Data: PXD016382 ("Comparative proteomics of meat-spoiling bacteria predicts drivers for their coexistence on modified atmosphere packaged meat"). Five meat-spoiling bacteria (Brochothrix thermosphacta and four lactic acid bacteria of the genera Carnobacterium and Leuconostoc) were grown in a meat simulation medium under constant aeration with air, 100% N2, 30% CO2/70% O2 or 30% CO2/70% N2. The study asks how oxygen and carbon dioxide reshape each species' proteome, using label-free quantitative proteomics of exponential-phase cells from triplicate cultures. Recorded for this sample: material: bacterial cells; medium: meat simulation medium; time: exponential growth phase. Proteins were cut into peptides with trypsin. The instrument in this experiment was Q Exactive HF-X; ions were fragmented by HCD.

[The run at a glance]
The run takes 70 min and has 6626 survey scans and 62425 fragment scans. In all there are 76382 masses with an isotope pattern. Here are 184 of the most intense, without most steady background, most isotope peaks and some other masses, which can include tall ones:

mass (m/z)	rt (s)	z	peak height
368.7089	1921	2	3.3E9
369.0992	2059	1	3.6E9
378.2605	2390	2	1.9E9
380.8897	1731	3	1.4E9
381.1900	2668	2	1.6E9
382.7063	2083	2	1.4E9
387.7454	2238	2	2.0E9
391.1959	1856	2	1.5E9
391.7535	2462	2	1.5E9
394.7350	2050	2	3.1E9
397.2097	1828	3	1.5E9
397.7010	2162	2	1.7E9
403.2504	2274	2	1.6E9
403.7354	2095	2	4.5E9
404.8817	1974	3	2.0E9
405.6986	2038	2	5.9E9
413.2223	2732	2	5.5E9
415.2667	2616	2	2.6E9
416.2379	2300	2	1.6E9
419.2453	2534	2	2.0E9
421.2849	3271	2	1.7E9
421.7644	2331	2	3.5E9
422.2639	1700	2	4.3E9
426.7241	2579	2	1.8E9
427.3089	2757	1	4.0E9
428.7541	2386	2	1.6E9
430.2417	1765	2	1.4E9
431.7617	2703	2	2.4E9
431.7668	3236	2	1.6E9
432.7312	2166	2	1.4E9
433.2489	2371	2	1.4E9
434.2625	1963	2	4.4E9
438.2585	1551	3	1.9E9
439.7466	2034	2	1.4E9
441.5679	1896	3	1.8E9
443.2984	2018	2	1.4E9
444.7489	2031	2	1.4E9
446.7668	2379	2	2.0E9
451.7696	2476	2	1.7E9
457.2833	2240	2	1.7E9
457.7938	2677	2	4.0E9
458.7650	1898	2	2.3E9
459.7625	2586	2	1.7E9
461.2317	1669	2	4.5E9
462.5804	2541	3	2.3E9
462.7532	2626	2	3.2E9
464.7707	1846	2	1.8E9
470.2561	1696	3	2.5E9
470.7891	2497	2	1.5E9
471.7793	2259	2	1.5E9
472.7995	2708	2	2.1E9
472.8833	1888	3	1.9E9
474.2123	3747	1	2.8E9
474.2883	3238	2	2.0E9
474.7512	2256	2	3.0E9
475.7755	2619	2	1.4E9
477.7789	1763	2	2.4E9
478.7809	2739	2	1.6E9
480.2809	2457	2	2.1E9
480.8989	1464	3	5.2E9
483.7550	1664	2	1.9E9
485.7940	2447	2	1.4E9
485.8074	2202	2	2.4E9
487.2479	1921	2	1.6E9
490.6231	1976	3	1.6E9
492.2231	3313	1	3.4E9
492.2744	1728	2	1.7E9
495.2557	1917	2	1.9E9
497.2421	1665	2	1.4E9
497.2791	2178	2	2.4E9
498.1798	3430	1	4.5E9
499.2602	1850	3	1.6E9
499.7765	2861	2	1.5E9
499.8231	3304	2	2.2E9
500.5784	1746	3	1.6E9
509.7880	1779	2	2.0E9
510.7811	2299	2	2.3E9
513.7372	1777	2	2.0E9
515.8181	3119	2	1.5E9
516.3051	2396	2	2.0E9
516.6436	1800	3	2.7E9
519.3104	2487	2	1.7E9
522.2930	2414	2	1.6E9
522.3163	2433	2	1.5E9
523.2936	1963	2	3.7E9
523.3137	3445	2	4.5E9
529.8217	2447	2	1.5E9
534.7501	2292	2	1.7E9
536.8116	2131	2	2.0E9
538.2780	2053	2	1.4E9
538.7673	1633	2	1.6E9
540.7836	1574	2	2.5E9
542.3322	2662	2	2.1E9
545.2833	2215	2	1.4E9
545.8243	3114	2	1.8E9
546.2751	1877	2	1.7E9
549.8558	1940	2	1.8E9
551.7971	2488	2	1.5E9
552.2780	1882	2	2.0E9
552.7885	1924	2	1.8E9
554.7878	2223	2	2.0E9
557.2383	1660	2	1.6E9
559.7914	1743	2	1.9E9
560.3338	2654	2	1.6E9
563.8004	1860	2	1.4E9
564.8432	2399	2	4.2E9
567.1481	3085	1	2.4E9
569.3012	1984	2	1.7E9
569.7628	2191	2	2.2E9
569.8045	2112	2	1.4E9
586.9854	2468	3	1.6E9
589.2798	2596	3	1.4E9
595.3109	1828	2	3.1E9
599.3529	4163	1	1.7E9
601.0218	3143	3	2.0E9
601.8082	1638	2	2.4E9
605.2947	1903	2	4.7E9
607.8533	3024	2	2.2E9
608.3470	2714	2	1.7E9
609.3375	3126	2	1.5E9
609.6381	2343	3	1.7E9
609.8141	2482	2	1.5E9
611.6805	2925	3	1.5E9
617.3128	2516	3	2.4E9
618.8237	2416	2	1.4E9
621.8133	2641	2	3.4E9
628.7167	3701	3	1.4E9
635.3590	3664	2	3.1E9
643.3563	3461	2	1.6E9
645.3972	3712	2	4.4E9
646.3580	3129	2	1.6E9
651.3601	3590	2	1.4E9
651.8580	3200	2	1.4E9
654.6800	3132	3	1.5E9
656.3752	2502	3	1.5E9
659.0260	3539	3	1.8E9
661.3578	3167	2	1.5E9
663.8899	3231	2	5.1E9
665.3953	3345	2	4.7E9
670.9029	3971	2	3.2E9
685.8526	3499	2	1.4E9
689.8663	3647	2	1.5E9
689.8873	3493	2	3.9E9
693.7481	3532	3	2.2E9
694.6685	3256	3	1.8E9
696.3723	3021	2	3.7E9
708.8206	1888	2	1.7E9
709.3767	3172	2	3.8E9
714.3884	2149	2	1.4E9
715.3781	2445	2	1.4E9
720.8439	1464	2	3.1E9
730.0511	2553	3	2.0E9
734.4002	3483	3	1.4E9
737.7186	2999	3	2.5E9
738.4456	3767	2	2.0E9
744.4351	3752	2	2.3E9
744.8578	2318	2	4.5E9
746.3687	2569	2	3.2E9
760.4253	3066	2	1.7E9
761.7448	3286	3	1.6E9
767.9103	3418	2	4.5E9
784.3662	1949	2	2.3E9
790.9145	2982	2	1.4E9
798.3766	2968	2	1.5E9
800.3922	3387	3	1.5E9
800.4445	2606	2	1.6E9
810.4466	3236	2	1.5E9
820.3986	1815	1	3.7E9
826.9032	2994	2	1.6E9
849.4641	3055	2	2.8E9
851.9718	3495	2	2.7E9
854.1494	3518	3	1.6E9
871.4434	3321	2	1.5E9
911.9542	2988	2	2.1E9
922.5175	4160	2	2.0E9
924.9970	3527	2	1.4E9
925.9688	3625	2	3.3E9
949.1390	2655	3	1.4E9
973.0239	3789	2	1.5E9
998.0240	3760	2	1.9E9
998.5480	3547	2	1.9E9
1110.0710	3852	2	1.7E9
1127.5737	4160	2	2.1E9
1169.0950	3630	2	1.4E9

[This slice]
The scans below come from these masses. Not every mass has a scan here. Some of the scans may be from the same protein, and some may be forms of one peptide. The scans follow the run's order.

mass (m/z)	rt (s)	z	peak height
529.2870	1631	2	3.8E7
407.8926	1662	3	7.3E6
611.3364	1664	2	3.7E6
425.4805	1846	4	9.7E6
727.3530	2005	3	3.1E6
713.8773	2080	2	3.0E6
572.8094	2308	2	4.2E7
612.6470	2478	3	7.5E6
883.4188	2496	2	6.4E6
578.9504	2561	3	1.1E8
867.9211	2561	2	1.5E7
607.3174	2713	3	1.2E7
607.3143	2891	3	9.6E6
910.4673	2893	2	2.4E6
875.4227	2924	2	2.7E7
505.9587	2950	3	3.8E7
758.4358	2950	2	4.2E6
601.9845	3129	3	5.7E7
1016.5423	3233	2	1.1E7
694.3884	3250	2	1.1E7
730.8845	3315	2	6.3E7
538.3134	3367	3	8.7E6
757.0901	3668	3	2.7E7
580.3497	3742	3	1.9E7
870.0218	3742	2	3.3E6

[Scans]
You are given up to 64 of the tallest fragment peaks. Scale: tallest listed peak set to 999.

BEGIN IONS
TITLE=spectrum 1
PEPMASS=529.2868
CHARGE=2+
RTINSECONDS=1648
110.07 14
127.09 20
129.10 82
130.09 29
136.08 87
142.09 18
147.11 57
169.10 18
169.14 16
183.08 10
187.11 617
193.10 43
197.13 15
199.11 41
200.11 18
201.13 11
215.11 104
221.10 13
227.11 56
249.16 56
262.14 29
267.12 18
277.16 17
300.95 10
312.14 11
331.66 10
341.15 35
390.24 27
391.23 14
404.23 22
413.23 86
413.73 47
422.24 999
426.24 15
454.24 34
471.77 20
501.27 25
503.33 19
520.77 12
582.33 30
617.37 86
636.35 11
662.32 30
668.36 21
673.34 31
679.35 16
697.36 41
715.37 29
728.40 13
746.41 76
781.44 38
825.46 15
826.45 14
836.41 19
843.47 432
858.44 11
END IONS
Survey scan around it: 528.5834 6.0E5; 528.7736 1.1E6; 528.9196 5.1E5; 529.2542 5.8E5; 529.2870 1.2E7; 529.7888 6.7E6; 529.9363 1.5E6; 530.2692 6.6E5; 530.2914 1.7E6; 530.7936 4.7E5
Ranked matches:
1) DVPENLKDK (confidence 0.99)
Protein: Chaperone protein ClpB (clpB, A0AAW9JUB3)
Peak annotations:
- 129.10: y1-H2O+
- 130.09: y1-NH3+
- 147.11: y1+
- 169.14: internal VP-CO
- 187.11: a2+
- 197.13: internal VP
- 199.11: internal PE-CO
- 215.11: b2+
- 227.11: internal PE
- 262.14: y2+
- 341.15: internal PEN
- 390.24: y3+
- 413.23: y7-H2O++
- 413.73: y7-NH3++
- 422.24: y7++
- 454.24: internal PENL
- 471.77: y8++
- 503.33: y4+
- 520.77: p-NH3++
- 582.33: internal PENLK
- 617.37: y5+
- 697.36: internal PENLKD
- 728.40: y6-H2O+
- 746.41: y6+
- 825.46: y7-H2O+
- 826.45: y7-NH3+
- 843.47: y7+

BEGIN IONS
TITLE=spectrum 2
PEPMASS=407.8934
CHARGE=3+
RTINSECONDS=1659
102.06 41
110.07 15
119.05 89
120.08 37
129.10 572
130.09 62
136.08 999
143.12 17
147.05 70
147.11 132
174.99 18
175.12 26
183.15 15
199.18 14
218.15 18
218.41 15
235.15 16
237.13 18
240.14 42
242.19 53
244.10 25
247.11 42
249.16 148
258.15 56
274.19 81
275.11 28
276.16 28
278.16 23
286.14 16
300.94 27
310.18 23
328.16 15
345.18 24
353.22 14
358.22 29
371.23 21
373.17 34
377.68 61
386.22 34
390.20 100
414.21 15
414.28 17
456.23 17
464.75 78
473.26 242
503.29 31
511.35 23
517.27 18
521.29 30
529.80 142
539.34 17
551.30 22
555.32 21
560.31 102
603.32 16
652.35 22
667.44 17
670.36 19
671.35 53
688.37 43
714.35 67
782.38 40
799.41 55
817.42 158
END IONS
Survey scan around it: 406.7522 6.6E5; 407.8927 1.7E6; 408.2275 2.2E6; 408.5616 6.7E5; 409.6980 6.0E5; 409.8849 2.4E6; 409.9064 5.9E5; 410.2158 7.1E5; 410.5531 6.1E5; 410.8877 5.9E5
Ranked matches:
1) YLKEQGLNEK (confidence 0.99)
Protein: Chaperone protein ClpB (clpB, A0AAW9JUB3)
Peak annotations:
- 102.06: E immonium
- 129.10: y1-H2O+
- 130.09: y1-NH3+
- 136.08: Y immonium
- 147.11: y1+
- 242.19: internal LK
- 244.10: internal NE
- 249.16: a2+
- 258.15: y2-H2O+
- 276.16: y2+
- 353.22: internal LKE-H2O
- 371.23: internal LKE
- 373.17: y3-NH3+
- 390.20: y3+
- 473.26: y8++
- 503.29: y4+
- 517.27: b4-NH3+
- 521.29: y9-NH3++
- 529.80: y9++
- 560.31: y5+
- 670.36: y6-H2O+
- 671.35: y6-NH3+
- 688.37: y6+
- 799.41: y7-H2O+
- 817.42: y7+

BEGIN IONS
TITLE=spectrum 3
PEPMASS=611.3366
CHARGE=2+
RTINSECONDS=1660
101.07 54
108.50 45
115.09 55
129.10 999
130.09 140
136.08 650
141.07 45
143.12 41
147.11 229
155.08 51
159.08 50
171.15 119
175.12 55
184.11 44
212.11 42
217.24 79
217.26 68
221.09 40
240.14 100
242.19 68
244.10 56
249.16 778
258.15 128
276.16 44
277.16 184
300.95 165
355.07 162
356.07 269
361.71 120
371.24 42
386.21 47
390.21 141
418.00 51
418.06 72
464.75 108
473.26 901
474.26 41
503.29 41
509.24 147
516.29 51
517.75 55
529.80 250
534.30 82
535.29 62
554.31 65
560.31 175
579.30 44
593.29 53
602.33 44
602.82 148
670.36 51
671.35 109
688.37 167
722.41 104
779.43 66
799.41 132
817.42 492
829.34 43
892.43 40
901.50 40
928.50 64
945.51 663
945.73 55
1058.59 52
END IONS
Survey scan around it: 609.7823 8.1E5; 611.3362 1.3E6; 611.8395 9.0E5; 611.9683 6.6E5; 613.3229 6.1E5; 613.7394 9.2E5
Same neutral mass as scan 2, at another charge and at about the same time. The peaks in common include scan 2's y2+, y3+, y4+, y5+, y6+, y7+, y8++ and y9++.
Ranked matches:
1) YLKEQGLNEK (confidence 0.99)
Protein: Chaperone protein ClpB (clpB, A0AAW9JUB3)
Peak annotations:
- 101.07: Q immonium
- 129.10: y1-H2O+
- 130.09: y1-NH3+
- 136.08: Y immonium
- 147.11: y1+
- 242.19: internal LK
- 244.10: internal NE
- 249.16: a2+
- 258.15: y2-H2O+
- 276.16: y2+
- 277.16: b2+
- 390.21: y3+
- 473.26: y8++
- 503.29: y4+
- 516.29: b4-H2O+
- 529.80: y9++
- 534.30: b4+
- 560.31: y5+
- 602.33: p-H2O++
- 602.82: p-NH3++
- 670.36: y6-H2O+
- 671.35: y6-NH3+
- 688.37: y6+
- 799.41: y7-H2O+
- 817.42: y7+
- 928.50: b8-H2O+
- 945.51: y8+
- 1058.59: y9+

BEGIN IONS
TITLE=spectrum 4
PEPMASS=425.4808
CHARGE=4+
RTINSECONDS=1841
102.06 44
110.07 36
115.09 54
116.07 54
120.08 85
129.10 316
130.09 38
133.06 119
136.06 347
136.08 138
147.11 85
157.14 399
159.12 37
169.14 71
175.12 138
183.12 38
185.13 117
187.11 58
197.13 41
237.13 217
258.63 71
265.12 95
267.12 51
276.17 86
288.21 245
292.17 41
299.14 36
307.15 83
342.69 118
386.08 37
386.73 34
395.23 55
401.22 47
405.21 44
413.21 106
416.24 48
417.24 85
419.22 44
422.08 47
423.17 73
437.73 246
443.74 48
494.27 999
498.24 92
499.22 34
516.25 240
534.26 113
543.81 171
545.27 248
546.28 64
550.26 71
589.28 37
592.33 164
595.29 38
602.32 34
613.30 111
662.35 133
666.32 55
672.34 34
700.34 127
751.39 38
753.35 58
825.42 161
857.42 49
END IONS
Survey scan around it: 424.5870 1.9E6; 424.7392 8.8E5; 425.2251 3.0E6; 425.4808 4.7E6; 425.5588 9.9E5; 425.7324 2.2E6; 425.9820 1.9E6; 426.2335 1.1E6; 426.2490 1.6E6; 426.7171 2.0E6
Ranked matches:
1) SGKQDPVIGRDEEIR (confidence 0.99)
Protein: Chaperone protein ClpB (clpB, A0AAW9JUB3)
Peak annotations:
- 102.06: E immonium
- 175.12: y1+
- 258.63: b5++
- 288.21: y2+
- 307.15: b6++
- 395.23: y10+++
- 401.22: b4+
- 437.73: y7++
- 494.27: y8++
- 498.24: b5-H2O+
- 499.22: b5-NH3+
- 516.25: b5+
- 543.81: y9++
- 592.33: y10++
- 595.29: b6-H2O+
- 613.30: b6+
- 857.42: y7-NH3+
Probable co-eluting peptide: ALTYYKEETR (3+), giving b2+ 185.13, y2+ 276.17, y3+ 405.21, y4+ 534.26, y5+ 662.35, y6+ 825.42

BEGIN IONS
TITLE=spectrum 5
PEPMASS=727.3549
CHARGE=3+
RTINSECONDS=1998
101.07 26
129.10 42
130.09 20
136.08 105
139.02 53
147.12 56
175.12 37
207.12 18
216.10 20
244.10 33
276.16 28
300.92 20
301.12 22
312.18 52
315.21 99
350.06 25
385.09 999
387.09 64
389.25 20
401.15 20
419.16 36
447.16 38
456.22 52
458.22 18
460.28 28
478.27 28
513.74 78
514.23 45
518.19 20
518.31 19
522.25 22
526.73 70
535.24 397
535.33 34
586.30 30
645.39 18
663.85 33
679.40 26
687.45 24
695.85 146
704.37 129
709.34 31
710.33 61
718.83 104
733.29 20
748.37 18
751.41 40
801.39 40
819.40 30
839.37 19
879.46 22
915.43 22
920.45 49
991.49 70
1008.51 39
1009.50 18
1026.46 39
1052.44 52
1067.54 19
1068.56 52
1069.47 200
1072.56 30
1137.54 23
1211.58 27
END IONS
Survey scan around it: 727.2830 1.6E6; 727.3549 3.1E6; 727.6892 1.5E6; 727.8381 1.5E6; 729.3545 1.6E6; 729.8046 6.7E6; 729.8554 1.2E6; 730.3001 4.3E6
Ranked matches:
1) GGDRVTSQNQEEQYQALEK (confidence 0.99)
Protein: Chaperone protein ClpB (clpB, A0AAW9JUB3)
Peak annotations:
- 101.07: Q immonium
- 129.10: y1-H2O+
- 130.09: y1-NH3+
- 136.08: Y immonium
- 147.12: y1+
- 276.16: y2+
- 389.25: y3+
- 458.22: b9++
- 460.28: y4+
- 513.74: b10-NH3++
- 522.25: b10++
- 586.30: b6+
- 751.41: y6+
- 801.39: b8+
- 879.46: y7+
- 915.43: b9+
- 991.49: y8-NH3+
- 1008.51: y8+
- 1026.46: b10-NH3+
- 1137.54: y9+

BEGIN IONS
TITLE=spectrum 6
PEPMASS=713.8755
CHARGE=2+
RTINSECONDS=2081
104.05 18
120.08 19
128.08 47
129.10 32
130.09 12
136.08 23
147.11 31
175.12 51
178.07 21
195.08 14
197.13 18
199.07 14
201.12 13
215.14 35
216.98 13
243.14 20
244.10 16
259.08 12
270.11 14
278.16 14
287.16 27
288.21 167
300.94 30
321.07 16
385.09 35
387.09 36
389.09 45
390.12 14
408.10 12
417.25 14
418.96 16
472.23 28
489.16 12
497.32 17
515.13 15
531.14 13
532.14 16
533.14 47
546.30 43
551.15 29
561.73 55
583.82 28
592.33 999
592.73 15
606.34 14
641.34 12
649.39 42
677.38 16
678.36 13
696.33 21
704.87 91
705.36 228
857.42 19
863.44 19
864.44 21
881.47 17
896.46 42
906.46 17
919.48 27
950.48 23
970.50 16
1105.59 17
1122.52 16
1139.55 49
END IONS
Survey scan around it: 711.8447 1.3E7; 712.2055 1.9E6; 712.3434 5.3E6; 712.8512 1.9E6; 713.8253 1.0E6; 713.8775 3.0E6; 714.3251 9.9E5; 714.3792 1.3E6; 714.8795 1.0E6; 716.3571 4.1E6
Relative to scan 4, the neutral mass is about 272.16 Da lighter. The peaks in common include that scan's y1+, y2+ and y10++. Shifted by that mass: scan 4's b5+ to 244.10 (b2+ here).
Ranked matches:
1) QDPVIGRDEEIR (confidence 0.90)
Protein: Chaperone protein ClpB (clpB, A0AAW9JUB3)
Peak annotations:
- 175.12: y1+
- 197.13: internal PV
- 215.14: internal EI-CO
- 243.14: internal EI
- 244.10: b2+
- 288.21: y2+
- 417.25: y3+
- 546.30: y4+
- 583.82: y10-NH3++
- 592.33: y10++
- 641.34: y11-NH3++
- 704.87: p-H2O++
- 705.36: p-NH3++
- 857.42: y7-NH3+
- 863.44: b8-H2O+
- 864.44: b8-H2O+ iso1
- 881.47: b8+
- 970.50: y8-NH3+
- 1122.52: b10-NH3+
- 1139.55: b10+
Probable co-eluting peptide: C[Carbamidomethyl]C[Carbamidomethyl]SVNQASAAVMK (2+), giving y1+ 147.11, y2+ 278.16, b2+ 321.07, b3+ 408.10, y6+ 606.34, y9+ 919.48, y11+ 1105.59

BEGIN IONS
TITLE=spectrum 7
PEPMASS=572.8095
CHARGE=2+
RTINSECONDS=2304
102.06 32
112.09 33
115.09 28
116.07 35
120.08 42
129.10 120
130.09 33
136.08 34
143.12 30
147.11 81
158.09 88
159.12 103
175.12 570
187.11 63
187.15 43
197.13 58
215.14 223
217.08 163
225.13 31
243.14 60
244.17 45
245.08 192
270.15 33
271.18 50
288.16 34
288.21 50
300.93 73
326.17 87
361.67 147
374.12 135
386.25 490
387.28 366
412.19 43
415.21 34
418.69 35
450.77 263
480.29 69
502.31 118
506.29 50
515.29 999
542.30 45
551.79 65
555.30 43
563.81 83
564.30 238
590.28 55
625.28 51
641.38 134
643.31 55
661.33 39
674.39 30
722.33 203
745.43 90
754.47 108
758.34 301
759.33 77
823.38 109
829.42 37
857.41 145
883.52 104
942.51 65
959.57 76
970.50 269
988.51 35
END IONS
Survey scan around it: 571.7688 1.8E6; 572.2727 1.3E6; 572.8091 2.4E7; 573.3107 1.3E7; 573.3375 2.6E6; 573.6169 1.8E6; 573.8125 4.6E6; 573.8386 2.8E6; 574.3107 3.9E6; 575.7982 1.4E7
Ranked matches:
1) DEEIRDVIR (confidence 0.99)
Protein: Chaperone protein ClpB (clpB, A0AAW9JUB3)
Peak annotations:
- 102.06: E immonium
- 112.09: R-NH3 immonium
- 158.09: y1-NH3+
- 175.12: y1+
- 215.14: internal EI-CO
- 217.08: a2+
- 225.13: internal EI-H2O
- 243.14: internal EI
- 245.08: b2+
- 271.18: y2-NH3+
- 288.21: y2+
- 374.12: b3+
- 386.25: y6++
- 387.28: y3+
- 450.77: y7++
- 502.31: y4+
- 506.29: y8-H2O++
- 515.29: y8++
- 563.81: p-H2O++
- 564.30: p-NH3++
- 641.38: y5-NH3+
- 643.31: b5+
- 754.47: y6-NH3+
- 758.34: b6+
- 829.42: a7+
- 857.41: b7+
- 883.52: y7-NH3+
- 942.51: a8+
- 970.50: b8+

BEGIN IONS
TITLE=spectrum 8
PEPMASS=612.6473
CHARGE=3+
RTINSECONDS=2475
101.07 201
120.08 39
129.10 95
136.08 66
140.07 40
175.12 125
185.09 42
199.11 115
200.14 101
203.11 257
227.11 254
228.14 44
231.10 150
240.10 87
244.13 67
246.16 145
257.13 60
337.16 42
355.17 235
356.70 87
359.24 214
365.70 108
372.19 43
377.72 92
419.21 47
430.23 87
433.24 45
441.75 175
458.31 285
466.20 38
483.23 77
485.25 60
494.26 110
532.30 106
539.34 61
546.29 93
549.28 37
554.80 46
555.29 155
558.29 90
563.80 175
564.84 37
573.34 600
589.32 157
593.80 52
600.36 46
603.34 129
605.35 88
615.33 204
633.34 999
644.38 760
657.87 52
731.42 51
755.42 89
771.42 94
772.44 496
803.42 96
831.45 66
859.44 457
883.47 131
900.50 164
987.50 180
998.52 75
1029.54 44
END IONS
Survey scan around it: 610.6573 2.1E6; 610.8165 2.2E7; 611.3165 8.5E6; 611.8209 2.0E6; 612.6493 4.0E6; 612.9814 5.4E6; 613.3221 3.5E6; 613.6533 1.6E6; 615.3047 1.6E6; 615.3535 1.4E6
Ranked matches:
1) TEGSM[Oxidation]DAGNLLKPM[Oxidation]LAR (confidence 0.90)
Protein: Chaperone protein ClpB (clpB, A0AAW9JUB3)
Peak annotations:
- 175.12: y1+
- 203.11: a2+
- 231.10: b2+
- 246.16: y2+
- 359.24: y3+
- 539.34: y5-CH4SO+
- 564.84: y10++
- 600.36: y11++
- 603.34: y5+
- 657.87: y12++
- 771.42: y15-CH4SO++
- 803.42: y15++

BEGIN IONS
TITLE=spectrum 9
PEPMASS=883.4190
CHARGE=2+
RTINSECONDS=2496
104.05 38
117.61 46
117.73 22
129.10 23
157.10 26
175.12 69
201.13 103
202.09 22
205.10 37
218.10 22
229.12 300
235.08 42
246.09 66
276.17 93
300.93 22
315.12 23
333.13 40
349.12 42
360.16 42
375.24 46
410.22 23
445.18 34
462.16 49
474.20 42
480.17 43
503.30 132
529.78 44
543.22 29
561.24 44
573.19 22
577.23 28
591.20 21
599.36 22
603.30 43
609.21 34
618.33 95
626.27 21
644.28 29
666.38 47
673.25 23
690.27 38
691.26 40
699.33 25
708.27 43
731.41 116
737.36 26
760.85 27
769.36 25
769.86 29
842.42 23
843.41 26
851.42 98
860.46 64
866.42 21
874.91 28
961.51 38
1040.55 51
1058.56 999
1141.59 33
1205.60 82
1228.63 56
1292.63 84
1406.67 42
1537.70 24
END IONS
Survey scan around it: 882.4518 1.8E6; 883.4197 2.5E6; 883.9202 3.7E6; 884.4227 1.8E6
Ranked matches:
1) VEMNSM[Oxidation]PTELDQVTR (confidence 0.99)
Protein: Chaperone protein ClpB (clpB, A0AAW9JUB3)
Peak annotations:
- 104.05: M immonium
- 175.12: y1+
- 201.13: a2+
- 202.09: internal NS
- 229.12: b2+
- 235.08: internal SM[Oxidation]
- 246.09: internal MN
- 276.17: y2+
- 315.12: internal MNS-H2O
- 333.13: internal MNS
- 349.12: internal NSM[Oxidation]
- 360.16: b3+
- 375.24: y3+
- 474.20: b4+
- 480.17: internal MNSM[Oxidation]
- 503.30: y4+
- 529.78: y9++
- 543.22: b5-H2O+
- 561.24: b5+
- 603.30: y10++
- 618.33: y5+
- 644.28: b6-CH4SO+
- 690.27: b6-H2O+
- 691.26: b6-NH3+
- 731.41: y6+
- 760.85: y13-NH3++
- 769.36: y13++
- 769.86: y13++ iso1
- 851.42: p-CH4SO++
- 860.46: y7+
- 874.91: p-NH3++
- 961.51: y8+
- 1040.55: y9-H2O+
- 1058.56: y9+
- 1205.60: y10+
- 1228.63: y11-CH4SO+
- 1292.63: y11+
- 1406.67: y12+
- 1537.70: y13+

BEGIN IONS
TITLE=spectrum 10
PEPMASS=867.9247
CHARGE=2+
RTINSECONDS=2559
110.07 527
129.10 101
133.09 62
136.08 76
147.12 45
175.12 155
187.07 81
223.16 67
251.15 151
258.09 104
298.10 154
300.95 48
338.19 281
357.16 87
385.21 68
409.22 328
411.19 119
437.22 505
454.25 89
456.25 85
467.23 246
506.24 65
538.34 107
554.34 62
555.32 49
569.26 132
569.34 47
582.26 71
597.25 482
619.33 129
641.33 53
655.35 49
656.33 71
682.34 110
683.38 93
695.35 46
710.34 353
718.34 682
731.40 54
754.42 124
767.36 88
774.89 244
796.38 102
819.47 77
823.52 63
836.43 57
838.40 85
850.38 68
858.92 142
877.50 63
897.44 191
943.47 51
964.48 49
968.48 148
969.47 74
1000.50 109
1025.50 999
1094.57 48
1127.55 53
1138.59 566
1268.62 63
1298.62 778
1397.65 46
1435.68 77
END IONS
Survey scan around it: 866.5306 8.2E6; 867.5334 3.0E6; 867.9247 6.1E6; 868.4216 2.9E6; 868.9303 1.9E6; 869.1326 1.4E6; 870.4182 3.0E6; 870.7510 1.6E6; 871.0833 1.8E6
Ranked matches:
1) GELHC[Carbamidomethyl]IGATTLDEYR (confidence 0.99)
Protein: Chaperone protein ClpB (clpB, A0AAW9JUB3)
Peak annotations:
- 110.07: H immonium
- 136.08: Y immonium
- 175.12: y1+
- 187.07: b2+
- 223.16: internal LH-CO
- 251.15: internal LH
- 298.10: internal HC[Carbamidomethyl]
- 338.19: y2+
- 409.22: a4+
- 411.19: internal LHC[Carbamidomethyl]
- 437.22: b4+
- 467.23: y3+
- 569.26: a5+
- 582.26: y4+
- 597.25: b5+
- 682.34: a6+
- 695.35: y5+
- 710.34: b6+
- 718.34: y12++
- 767.36: b7+
- 774.89: y13++
- 838.40: b8+
- 858.92: p-H2O++
- 897.44: y7+
- 968.48: y8+
- 1025.50: y9+
- 1138.59: y10+
- 1298.62: y11+
- 1397.65: b13+
- 1435.68: y12+

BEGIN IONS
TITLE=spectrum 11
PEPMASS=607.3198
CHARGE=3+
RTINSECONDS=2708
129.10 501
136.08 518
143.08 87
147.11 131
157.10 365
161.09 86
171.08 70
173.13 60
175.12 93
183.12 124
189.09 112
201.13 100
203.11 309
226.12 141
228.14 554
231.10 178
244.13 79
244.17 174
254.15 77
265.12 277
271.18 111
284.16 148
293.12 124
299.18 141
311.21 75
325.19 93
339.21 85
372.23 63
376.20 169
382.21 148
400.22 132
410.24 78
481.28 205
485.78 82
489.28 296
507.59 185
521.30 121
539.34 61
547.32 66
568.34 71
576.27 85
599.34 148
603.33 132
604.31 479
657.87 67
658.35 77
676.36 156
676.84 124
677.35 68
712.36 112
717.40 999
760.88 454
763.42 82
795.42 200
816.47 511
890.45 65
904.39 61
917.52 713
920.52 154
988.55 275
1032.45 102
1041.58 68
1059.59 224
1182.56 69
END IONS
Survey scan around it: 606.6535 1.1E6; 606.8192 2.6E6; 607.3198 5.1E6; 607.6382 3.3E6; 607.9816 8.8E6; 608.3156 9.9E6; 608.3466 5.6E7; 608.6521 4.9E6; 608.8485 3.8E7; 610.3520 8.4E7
Against scan 8, this peptide measures about 15.98 Da lighter. The peaks in common include that scan's b2+, y1+, y5+ and y12++. Moved by the same mass, divided by the ion's charge: scan 8's y15++ to 795.42.
Ranked matches:
1) TEGSMDAGNLLKPM[Oxidation]LAR (confidence 0.90)
Protein: Chaperone protein ClpB (clpB, A0AAW9JUB3)
Peak annotations:
- 175.12: y1+
- 203.11: a2+
- 231.10: b2+
- 539.34: y5-CH4SO+
- 603.33: y5+
- 657.87: y12++
- 763.42: y15-CH4SO++
- 795.42: y15++

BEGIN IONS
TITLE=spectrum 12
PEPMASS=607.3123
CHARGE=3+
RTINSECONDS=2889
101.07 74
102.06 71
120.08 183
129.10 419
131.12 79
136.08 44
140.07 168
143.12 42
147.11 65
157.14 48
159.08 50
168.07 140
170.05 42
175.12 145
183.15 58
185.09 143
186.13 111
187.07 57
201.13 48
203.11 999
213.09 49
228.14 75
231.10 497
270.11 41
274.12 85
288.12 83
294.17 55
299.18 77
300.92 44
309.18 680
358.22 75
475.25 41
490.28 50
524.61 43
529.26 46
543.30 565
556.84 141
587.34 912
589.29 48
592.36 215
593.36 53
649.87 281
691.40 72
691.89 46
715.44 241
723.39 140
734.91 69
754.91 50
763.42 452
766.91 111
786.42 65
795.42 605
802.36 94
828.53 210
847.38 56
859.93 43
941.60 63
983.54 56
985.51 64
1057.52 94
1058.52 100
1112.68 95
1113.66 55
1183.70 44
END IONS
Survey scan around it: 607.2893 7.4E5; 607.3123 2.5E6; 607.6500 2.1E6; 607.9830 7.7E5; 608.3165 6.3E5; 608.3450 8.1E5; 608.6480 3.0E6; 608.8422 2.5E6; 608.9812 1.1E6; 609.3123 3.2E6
The same precursor as scan 11, but 3 min later. A modification may sit on another residue here, which would move the fragments between the two sites. The peaks in common include that scan's b2+, y1+ and y15++.
Ranked matches:
1) TEGSM[Oxidation]DAGNLLKPMLAR (confidence 0.99)
Protein: Chaperone protein ClpB (clpB, A0AAW9JUB3)
Peak annotations:
- 102.06: E immonium
- 159.08: internal EG-CO
- 175.12: y1+
- 187.07: internal EG
- 203.11: a2+
- 213.09: b2-H2O+
- 228.14: internal NL
- 231.10: b2+
- 270.11: b3-H2O+
- 288.12: b3+
- 294.17: y5++
- 358.22: y6++
- 556.84: y10++
- 587.34: y5+
- 592.36: y11++
- 649.87: y12++
- 691.40: y13-CH4SO++
- 715.44: y6+
- 723.39: y13++
- 734.91: y14-CH4SO++
- 763.42: y15-CH4SO++
- 766.91: y14++
- 786.42: y15-H2O++
- 795.42: y15++
- 828.53: y7+
- 859.93: y16++
- 941.60: y8+
- 1112.68: y10+
- 1183.70: y11+

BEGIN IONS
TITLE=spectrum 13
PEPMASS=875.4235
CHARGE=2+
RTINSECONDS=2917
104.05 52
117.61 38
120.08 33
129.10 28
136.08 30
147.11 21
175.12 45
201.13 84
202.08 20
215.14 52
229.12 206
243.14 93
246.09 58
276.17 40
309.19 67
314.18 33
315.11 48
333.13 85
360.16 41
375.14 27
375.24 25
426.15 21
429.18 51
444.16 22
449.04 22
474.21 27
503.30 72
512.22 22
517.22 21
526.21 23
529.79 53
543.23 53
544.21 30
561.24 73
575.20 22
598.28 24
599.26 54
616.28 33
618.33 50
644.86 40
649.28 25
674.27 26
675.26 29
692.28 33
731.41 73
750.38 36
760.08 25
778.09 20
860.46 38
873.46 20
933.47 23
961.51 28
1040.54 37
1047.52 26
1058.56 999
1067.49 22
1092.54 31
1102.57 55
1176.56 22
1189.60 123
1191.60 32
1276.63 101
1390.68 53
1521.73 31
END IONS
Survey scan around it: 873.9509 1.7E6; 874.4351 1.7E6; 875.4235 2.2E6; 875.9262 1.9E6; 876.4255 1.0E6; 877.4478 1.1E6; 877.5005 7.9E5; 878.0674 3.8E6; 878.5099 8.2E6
Relative to scan 9, the neutral mass is about 15.99 Da lighter. The peaks in common include that scan's y3+, y4+, y5+, y6+, y7+, y8+, y9+ and y9++. Shifted by that mass: scan 9's y10+ to 1189.60, y11+ to 1276.63, y12+ to 1390.68, y13+ to 1521.73.
Ranked matches:
1) VEMNSMPTELDQVTR (confidence 0.99)
Protein: Chaperone protein ClpB (clpB, A0AAW9JUB3)
Peak annotations:
- 104.05: M immonium
- 175.12: y1+
- 201.13: a2+
- 202.08: internal NS
- 215.14: internal EL-CO
- 229.12: b2+
- 243.14: internal EL
- 246.09: internal MN
- 276.17: y2+
- 315.11: internal MNS-H2O
- 333.13: internal MNS
- 360.16: b3+
- 375.14: internal EMN
- 375.24: y3+
- 474.21: b4+
- 503.30: y4+
- 529.79: y9++
- 543.23: b5-H2O+
- 544.21: b5-NH3+
- 561.24: b5+
- 618.33: y5+
- 674.27: b6-H2O+
- 675.26: b6-NH3+
- 692.28: b6+
- 731.41: y6+
- 860.46: y7+
- 961.51: y8+
- 1040.54: y9-H2O+
- 1058.56: y9+
- 1189.60: y10+
- 1276.63: y11+
- 1390.68: y12+
- 1521.73: y13+

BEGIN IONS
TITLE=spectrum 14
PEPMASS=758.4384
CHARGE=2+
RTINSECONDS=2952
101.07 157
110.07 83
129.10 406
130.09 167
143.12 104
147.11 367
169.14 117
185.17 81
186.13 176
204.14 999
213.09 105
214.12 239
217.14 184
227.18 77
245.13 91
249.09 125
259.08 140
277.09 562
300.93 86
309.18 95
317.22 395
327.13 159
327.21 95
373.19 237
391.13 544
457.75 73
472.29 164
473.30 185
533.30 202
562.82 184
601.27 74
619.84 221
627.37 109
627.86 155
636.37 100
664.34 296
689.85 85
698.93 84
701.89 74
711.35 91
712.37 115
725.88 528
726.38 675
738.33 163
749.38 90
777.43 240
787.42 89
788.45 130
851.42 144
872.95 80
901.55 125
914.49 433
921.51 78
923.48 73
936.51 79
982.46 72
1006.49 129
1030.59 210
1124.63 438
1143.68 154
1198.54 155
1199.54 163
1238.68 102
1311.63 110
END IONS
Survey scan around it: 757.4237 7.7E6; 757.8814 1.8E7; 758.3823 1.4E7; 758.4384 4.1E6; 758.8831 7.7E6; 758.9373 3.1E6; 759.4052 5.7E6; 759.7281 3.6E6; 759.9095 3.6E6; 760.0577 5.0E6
Ranked matches:
1) LMQLEIEEAALKK (confidence 0.99)
Protein: Chaperone protein ClpB (clpB, A0AAW9JUB3)
Peak annotations:
- 101.07: Q immonium
- 129.10: y1-H2O+
- 130.09: y1-NH3+
- 147.11: y1+
- 217.14: a2+
- 245.13: b2+
- 373.19: b3+
- 627.37: y11-H2O++
- 627.86: y11-NH3++
- 636.37: y11++
- 701.89: y12++
- 901.55: y8+
- 1030.59: y9+
- 1143.68: y10+

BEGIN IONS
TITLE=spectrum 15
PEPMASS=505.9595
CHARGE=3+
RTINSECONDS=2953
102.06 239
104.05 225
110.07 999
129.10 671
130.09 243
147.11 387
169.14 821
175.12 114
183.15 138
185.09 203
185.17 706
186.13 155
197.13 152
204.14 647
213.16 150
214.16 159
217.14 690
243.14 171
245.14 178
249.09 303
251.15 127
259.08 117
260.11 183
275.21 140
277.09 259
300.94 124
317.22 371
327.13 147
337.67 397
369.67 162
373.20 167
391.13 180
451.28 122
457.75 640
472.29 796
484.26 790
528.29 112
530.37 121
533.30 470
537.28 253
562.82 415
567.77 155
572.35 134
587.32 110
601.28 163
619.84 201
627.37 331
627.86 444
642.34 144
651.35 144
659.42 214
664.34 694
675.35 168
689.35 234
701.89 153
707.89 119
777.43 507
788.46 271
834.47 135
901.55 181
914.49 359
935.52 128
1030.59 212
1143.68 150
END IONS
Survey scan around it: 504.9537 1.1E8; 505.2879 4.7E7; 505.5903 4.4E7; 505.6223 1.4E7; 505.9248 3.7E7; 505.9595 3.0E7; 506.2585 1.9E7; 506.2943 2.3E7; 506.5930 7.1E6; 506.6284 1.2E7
Same neutral mass as scan 14, at another charge and at about the same time. Shared peaks include scan 14's b2+, b3+, y1+, y8+, y9+, y10+ and y12++.
Ranked matches:
1) LMQLEIEEAALKK (confidence 0.99)
Protein: Chaperone protein ClpB (clpB, A0AAW9JUB3)
Peak annotations:
- 102.06: E immonium
- 104.05: M immonium
- 129.10: y1-H2O+
- 130.09: y1-NH3+
- 147.11: y1+
- 217.14: a2+
- 245.14: b2+
- 275.21: y2+
- 373.20: b3+
- 451.28: y8++
- 530.37: y5+
- 572.35: y10++
- 627.37: y11-H2O++
- 627.86: y11-NH3++
- 659.42: y6+
- 701.89: y12++
- 788.46: y7+
- 901.55: y8+
- 1030.59: y9+
- 1143.68: y10+

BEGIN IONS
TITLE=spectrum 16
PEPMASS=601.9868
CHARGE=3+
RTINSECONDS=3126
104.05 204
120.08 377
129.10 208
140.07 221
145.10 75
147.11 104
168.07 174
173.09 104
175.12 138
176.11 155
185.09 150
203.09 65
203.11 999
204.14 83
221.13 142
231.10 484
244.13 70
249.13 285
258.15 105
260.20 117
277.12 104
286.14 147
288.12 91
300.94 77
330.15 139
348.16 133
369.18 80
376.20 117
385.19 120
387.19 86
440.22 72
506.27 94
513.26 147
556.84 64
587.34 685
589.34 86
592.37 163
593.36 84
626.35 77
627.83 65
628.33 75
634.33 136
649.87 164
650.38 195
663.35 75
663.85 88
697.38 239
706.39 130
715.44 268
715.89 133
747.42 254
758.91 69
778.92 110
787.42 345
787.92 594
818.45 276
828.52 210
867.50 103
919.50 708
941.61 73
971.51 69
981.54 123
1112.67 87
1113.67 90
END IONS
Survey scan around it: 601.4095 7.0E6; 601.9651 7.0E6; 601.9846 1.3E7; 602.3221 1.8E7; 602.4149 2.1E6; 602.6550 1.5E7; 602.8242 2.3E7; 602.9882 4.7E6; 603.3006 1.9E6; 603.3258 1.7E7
Compared with scan 12, the neutral mass is about 15.98 Da lighter. Shared peaks include that scan's y1+, y5+, y6+, y7+, y8+, y10+, y10++ and y12++. Moved by the same mass, divided by the ion's charge: scan 12's y14++ to 758.91, y15++ to 787.42.
Ranked matches:
1) TEGSMDAGNLLKPMLAR (confidence 0.90)
Protein: Chaperone protein ClpB (clpB, A0AAW9JUB3)
Peak annotations:
- 104.05: M immonium
- 175.12: y1+
- 203.11: a2+
- 231.10: b2+
- 288.12: b3+
- 556.84: y10++
- 587.34: y5+
- 649.87: y12++
- 650.38: y12++ iso1
- 706.39: y13-H2O++
- 715.44: y6+
- 758.91: y14++
- 778.92: y15-NH3++
- 787.42: y15++
- 787.92: y15++ iso1
- 828.52: y7+
- 941.61: y8+
- 1112.67: y10+
- 1113.67: y10+ iso1
Probable co-eluting peptide: DGITALQMDIK (2+), giving y1+ 147.11, y2+ 260.20, b3+ 286.14, b4+ 387.19, y4+ 506.27, y5+ 634.33, y6+ 747.42, y7+ 818.45, y8+ 919.50

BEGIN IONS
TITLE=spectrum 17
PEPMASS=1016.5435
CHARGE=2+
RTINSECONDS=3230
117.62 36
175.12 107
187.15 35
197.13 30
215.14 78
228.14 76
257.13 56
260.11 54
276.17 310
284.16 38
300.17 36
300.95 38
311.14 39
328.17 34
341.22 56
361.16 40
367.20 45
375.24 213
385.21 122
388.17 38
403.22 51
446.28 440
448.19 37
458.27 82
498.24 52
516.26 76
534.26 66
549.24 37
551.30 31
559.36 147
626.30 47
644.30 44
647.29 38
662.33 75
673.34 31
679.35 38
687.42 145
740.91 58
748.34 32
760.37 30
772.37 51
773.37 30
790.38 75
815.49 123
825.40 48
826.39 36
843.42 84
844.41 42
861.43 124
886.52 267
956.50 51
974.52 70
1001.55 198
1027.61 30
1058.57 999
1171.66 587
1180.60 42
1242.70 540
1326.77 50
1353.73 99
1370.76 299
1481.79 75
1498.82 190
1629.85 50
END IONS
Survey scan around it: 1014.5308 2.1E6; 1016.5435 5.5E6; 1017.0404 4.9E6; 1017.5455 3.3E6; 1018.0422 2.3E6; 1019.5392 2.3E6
Ranked matches:
1) LTSTMQQALGDAQQIAVTR (confidence 0.99)
Protein: Chaperone protein ClpB (clpB, A0AAW9JUB3)
Peak annotations:
- 175.12: y1+
- 187.15: a2+
- 197.13: b2-H2O+
- 215.14: b2+
- 257.13: internal QQ
- 260.11: internal MQ
- 276.17: y2+
- 284.16: b3-H2O+
- 328.17: internal QQA
- 361.16: internal TMQ
- 375.24: y3+
- 385.21: b4-H2O+
- 388.17: internal MQQ
- 403.22: b4+
- 446.28: y4+
- 448.19: internal STMQ
- 516.26: b5-H2O+
- 534.26: b5+
- 559.36: y5+
- 662.33: b6+
- 687.42: y6+
- 740.91: y14-H2O++
- 772.37: b7-H2O+
- 773.37: b7-NH3+
- 790.38: b7+
- 815.49: y7+
- 843.42: b8-H2O+
- 861.43: b8+
- 886.52: y8+
- 956.50: b9-H2O+
- 974.52: b9+
- 1001.55: y9+
- 1058.57: y10+
- 1171.66: y11+
- 1242.70: y12+
- 1353.73: y13-NH3+
- 1370.76: y13+
- 1481.79: y14-NH3+
- 1498.82: y14+
- 1629.85: y15+

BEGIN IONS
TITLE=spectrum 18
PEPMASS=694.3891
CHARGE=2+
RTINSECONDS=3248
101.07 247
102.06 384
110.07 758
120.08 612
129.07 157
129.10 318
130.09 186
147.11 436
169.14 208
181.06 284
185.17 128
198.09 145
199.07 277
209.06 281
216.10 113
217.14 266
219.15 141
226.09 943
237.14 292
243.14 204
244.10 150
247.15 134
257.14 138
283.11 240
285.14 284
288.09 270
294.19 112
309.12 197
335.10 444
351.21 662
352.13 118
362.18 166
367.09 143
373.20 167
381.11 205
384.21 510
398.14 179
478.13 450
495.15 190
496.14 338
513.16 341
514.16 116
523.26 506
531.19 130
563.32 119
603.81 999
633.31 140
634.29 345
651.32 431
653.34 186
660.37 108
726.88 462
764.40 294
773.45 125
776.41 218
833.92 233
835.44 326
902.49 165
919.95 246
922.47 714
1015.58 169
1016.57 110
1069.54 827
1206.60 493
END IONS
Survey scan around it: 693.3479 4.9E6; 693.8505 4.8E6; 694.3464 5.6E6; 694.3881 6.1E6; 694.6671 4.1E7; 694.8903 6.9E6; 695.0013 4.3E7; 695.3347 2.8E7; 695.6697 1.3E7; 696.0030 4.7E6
Compared with scan 15, the neutral mass is about 128.09 Da lighter. The peaks in common include scan 15's b3+ and y1+. Shifted by that mass: scan 15's y7+ to 660.37 (y6+ here), y8+ to 773.45 (y7+ here), y9+ to 902.49 (y8+ here), y10+ to 1015.58 (y9+ here).
Ranked matches:
1) LMQLEIEEAALK (confidence 0.90)
Protein: Chaperone protein ClpB (clpB, A0AAW9JUB3)
Peak annotations:
- 101.07: Q immonium
- 102.06: E immonium
- 129.10: y1-H2O+
- 130.09: y1-NH3+
- 147.11: y1+
- 217.14: a2+
- 373.20: b3+
- 563.32: y10-H2O++
- 660.37: y6+
- 773.45: y7+
- 902.49: y8+
- 1015.58: y9+
Probable co-eluting peptide: ENGDDVFVHFSAIQGDGFK (3+), giving b2+ 244.10, y2+ 294.19, y3+ 351.21, y5+ 523.26, y6+ 651.32, y7+ 764.40, y8+ 835.44, y9+ 922.47, y10+ 1069.54, y11+ 1206.60

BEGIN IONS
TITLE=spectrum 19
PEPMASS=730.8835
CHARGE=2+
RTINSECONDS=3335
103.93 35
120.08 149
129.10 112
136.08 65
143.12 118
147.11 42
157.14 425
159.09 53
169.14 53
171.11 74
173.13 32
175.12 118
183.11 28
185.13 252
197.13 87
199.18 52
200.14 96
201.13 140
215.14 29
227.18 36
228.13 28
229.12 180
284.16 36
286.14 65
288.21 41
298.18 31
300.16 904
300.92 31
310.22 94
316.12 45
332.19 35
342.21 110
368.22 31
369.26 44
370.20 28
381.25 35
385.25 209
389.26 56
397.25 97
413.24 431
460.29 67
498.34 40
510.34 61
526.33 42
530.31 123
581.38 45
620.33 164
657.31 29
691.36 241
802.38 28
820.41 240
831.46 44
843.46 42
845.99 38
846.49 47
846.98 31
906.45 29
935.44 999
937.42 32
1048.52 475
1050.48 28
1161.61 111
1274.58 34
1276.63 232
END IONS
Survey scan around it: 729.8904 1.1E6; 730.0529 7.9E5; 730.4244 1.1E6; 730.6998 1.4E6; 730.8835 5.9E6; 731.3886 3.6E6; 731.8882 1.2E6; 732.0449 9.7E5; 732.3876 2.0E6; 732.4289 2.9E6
Ranked matches:
1) AIDLIDEAC[Carbamidomethyl]ATIR (confidence 0.99)
Protein: Chaperone protein ClpB (clpB, A0AAW9JUB3)
Peak annotations:
- 157.14: a2+
- 175.12: y1+
- 185.13: b2+
- 197.13: internal TI-H2O
- 199.18: internal LI-CO
- 201.13: internal ID-CO
- 215.14: internal TI
- 227.18: internal LI
- 229.12: internal ID
- 288.21: y2+
- 300.16: b3+
- 316.12: internal DEA
- 342.21: internal IDL
- 385.25: a4+
- 389.26: y3+
- 413.24: b4+
- 460.29: y4+
- 498.34: a5+
- 526.33: b5+
- 620.33: y5+
- 691.36: y6+
- 820.41: y7+
- 935.44: y8+
- 1048.52: y9+
- 1161.61: y10+
- 1276.63: y11+

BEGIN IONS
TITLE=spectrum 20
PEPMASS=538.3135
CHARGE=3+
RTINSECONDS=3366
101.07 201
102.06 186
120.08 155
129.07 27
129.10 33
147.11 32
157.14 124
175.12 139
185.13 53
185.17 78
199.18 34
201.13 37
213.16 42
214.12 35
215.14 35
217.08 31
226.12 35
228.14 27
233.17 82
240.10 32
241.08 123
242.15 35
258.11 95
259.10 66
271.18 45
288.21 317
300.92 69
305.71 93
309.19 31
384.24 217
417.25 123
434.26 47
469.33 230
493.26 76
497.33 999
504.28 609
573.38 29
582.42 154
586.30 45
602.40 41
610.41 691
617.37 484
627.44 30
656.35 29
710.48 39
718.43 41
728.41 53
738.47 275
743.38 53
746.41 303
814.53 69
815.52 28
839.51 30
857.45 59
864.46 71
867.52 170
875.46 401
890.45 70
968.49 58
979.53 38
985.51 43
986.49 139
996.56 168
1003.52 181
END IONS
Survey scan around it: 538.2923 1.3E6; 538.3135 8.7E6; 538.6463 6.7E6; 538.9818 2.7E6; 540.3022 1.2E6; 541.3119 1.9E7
Ranked matches:
1) RLNLLQEELSELR (confidence 0.99)
Protein: Chaperone protein ClpB (clpB, A0AAW9JUB3)
Peak annotations:
- 101.07: Q immonium
- 102.06: E immonium
- 175.12: y1+
- 201.13: internal LS
- 217.08: internal SE
- 228.14: internal LN
- 240.10: internal QE-H2O
- 241.08: internal EE-H2O
- 242.15: internal LQ
- 258.11: internal QE
- 259.10: internal EE
- 271.18: y2-NH3+
- 288.21: y2+
- 305.71: b5++
- 309.19: y5++
- 384.24: b3+
- 417.25: y3+
- 434.26: b7++
- 469.33: a4+
- 493.26: y8-H2O++
- 497.33: b4+
- 504.28: y4+
- 582.42: a5+
- 610.41: b5+
- 617.37: y5+
- 710.48: a6+
- 728.41: y6-H2O+
- 738.47: b6+
- 746.41: y6+
- 857.45: y7-H2O+
- 867.52: b7+
- 875.46: y7+
- 979.53: b8-NH3+
- 985.51: y8-H2O+
- 986.49: y8-NH3+
- 996.56: b8+
- 1003.52: y8+

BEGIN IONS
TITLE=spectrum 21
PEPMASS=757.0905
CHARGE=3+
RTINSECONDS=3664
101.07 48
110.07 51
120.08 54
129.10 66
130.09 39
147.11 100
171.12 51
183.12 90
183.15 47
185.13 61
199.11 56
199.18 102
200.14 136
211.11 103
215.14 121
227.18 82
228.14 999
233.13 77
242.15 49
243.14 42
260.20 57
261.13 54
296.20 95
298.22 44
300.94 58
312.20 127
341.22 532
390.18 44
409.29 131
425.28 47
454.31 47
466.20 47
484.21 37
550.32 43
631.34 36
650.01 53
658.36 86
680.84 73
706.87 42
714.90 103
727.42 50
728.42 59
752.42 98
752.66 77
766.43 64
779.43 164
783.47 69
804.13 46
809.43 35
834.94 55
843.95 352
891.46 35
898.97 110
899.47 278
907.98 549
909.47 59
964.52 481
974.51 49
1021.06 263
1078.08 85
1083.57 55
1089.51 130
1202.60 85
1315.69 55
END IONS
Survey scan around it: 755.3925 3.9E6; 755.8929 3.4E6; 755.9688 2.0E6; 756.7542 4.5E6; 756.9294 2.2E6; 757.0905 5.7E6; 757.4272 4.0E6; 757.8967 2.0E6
Ranked matches:
1) LNLLQEELSELREQANQLK as its M+1 isotope (confidence 0.99)
Protein: Chaperone protein ClpB (clpB, A0AAW9JUB3)
Peak annotations:
- 101.07: Q immonium
- 129.10: y1-H2O+
- 130.09: y1-NH3+
- 147.11: y1+
- 199.18: internal LL-CO
- 200.14: a2+
- 211.11: b2-NH3+
- 215.14: internal EL-CO
- 227.18: internal LL
- 228.14: b2+
- 242.15: internal LQ
- 243.14: internal EL
- 260.20: y2+
- 341.22: b3+
- 454.31: b4+
- 550.32: y9++
- 658.36: y11++
- 714.90: y12++
- 779.43: y13++
- 834.94: y14-H2O++
- 843.95: y14++
- 898.97: y15-H2O++
- 899.47: y15-NH3++
- 907.98: y15++
- 964.52: y16++
- 1021.06: y17++
- 1078.08: y18++

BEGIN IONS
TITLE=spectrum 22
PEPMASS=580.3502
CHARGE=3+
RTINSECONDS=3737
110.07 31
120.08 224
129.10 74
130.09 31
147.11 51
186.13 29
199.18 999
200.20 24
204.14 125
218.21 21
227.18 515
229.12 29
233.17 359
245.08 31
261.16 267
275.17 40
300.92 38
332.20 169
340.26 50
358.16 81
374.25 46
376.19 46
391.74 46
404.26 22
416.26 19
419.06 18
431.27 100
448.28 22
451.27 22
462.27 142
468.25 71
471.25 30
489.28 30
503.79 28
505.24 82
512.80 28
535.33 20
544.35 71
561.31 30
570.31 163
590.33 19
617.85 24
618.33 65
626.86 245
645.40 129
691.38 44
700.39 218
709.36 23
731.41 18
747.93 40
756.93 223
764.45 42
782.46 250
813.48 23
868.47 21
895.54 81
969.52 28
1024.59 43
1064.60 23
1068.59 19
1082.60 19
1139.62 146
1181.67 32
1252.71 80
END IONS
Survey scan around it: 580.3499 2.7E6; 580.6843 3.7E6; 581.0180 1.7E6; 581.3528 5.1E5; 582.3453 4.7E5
Ranked matches:
1) IILFIDEIHTIVGAGK (confidence 0.99)
Protein: Chaperone protein ClpB (clpB, A0AAW9JUB3)
Peak annotations:
- 110.07: H immonium
- 120.08: F immonium
- 129.10: y1-H2O+
- 130.09: y1-NH3+
- 147.11: y1+
- 186.13: y2-H2O+
- 199.18: a2+
- 204.14: y2+
- 227.18: b2+
- 229.12: internal ID
- 233.17: internal LF-CO
- 245.08: internal DE
- 261.16: internal LF
- 275.17: y3+
- 332.20: y4+
- 340.26: b3+
- 358.16: internal IDE
- 374.25: internal ILF
- 376.19: internal FID
- 391.74: y8++
- 431.27: y5+
- 448.28: y9++
- 451.27: internal HTIV
- 471.25: internal IDEI
- 489.28: internal LFID
- 503.79: y10-H2O++
- 505.24: internal FIDE
- 512.80: y10++
- 544.35: y6+
- 561.31: y11-H2O++
- 570.31: y11++
- 617.85: y12-H2O++
- 626.86: y12++
- 645.40: y7+
- 691.38: y13-H2O++
- 700.39: y13++
- 747.93: y14-H2O++
- 756.93: y14++
- 764.45: y8-H2O+
- 782.46: y8+
- 813.48: y15++
- 895.54: y9+
- 1024.59: y10+
- 1139.62: y11+
- 1252.71: y12+

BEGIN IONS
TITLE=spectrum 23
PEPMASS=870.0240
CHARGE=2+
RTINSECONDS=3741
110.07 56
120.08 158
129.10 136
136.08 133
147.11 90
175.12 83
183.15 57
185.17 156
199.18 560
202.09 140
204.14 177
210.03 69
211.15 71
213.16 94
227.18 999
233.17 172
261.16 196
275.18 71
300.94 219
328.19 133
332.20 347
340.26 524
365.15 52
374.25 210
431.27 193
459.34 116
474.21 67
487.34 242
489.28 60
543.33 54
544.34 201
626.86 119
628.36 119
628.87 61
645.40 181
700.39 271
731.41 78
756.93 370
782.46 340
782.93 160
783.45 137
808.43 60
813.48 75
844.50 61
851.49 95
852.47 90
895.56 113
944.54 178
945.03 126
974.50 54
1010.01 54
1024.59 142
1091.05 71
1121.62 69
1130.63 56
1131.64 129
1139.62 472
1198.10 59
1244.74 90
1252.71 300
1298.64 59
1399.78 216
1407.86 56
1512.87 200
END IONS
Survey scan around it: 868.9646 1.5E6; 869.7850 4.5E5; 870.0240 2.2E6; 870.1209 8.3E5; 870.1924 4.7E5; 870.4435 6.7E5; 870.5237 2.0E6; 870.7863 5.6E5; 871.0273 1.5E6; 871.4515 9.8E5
The same neutral mass as scan 22, at another charge and at about the same time. The peaks in common include that scan's y8+, y10+, y11+, y12+, y12++, y13++, y14++ and y15++.
Ranked matches:
1) IILFIDEIHTIVGAGK (confidence 0.99)
Protein: Chaperone protein ClpB (clpB, A0AAW9JUB3)
Peak annotations:
- 110.07: H immonium
- 120.08: F immonium
- 129.10: y1-H2O+
- 147.11: y1+
- 185.17: internal IV-CO
- 199.18: a2+
- 204.14: y2+
- 213.16: internal IV
- 227.18: b2+
- 233.17: internal LF-CO
- 261.16: internal LF
- 275.18: y3+
- 332.20: y4+
- 340.26: b3+
- 374.25: internal ILF
- 431.27: y5+
- 459.34: a4+
- 487.34: b4+
- 626.86: y12++
- 645.40: y7+
- 700.39: y13++
- 756.93: y14++
- 782.46: y8+
- 813.48: y15++
- 844.50: b7+
- 1024.59: y10+
- 1121.62: y11-H2O+
- 1139.62: y11+
- 1252.71: y12+
- 1399.78: y13+
- 1512.87: y14+

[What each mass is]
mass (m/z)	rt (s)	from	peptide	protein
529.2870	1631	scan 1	DVPENLKDK	clpB
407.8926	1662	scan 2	YLKEQGLNEK	clpB
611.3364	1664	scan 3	YLKEQGLNEK	clpB
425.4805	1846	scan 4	SGKQDPVIGRDEEIR	clpB
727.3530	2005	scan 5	GGDRVTSQNQEEQYQALEK	clpB
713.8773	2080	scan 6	QDPVIGRDEEIR	clpB
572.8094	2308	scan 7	DEEIRDVIR	clpB
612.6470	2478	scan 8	TEGSM[Oxidation]DAGNLLKPM[Oxidation]LAR	clpB
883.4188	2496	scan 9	VEMNSM[Oxidation]PTELDQVTR	clpB
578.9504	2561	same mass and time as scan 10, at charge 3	GELHC[Carbamidomethyl]IGATTLDEYR	clpB
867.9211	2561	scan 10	GELHC[Carbamidomethyl]IGATTLDEYR	clpB
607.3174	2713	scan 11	TEGSMDAGNLLKPM[Oxidation]LAR	clpB
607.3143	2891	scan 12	TEGSM[Oxidation]DAGNLLKPMLAR	clpB
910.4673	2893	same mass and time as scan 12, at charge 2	TEGSM[Oxidation]DAGNLLKPMLAR	clpB
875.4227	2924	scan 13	VEMNSMPTELDQVTR	clpB
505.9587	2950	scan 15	LMQLEIEEAALKK	clpB
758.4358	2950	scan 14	LMQLEIEEAALKK	clpB
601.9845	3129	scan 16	TEGSMDAGNLLKPMLAR	clpB
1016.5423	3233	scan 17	LTSTMQQALGDAQQIAVTR	clpB
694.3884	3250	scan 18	LMQLEIEEAALK	clpB
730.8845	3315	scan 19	AIDLIDEAC[Carbamidomethyl]ATIR	clpB
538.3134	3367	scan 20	RLNLLQEELSELR	clpB
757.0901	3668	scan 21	LNLLQEELSELREQANQLK as its M+1 isotope	clpB
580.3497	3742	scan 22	IILFIDEIHTIVGAGK	clpB
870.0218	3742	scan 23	IILFIDEIHTIVGAGK	clpB

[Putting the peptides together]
- Scans 1, 2, 3, 4, 5, 6, 7, 8, 9, 10, 11, 12, 13, 14, 15, 16, 17, 18, 19, 20, 21, 22 and 23: 16 peptides of Chaperone protein ClpB (clpB, A0AAW9JUB3). These scans cover residues 6-24, 127-136, 147-165, 176-194, 229-237, 275-322, 392-419, 421-433 and 442-461 of its 872 residues.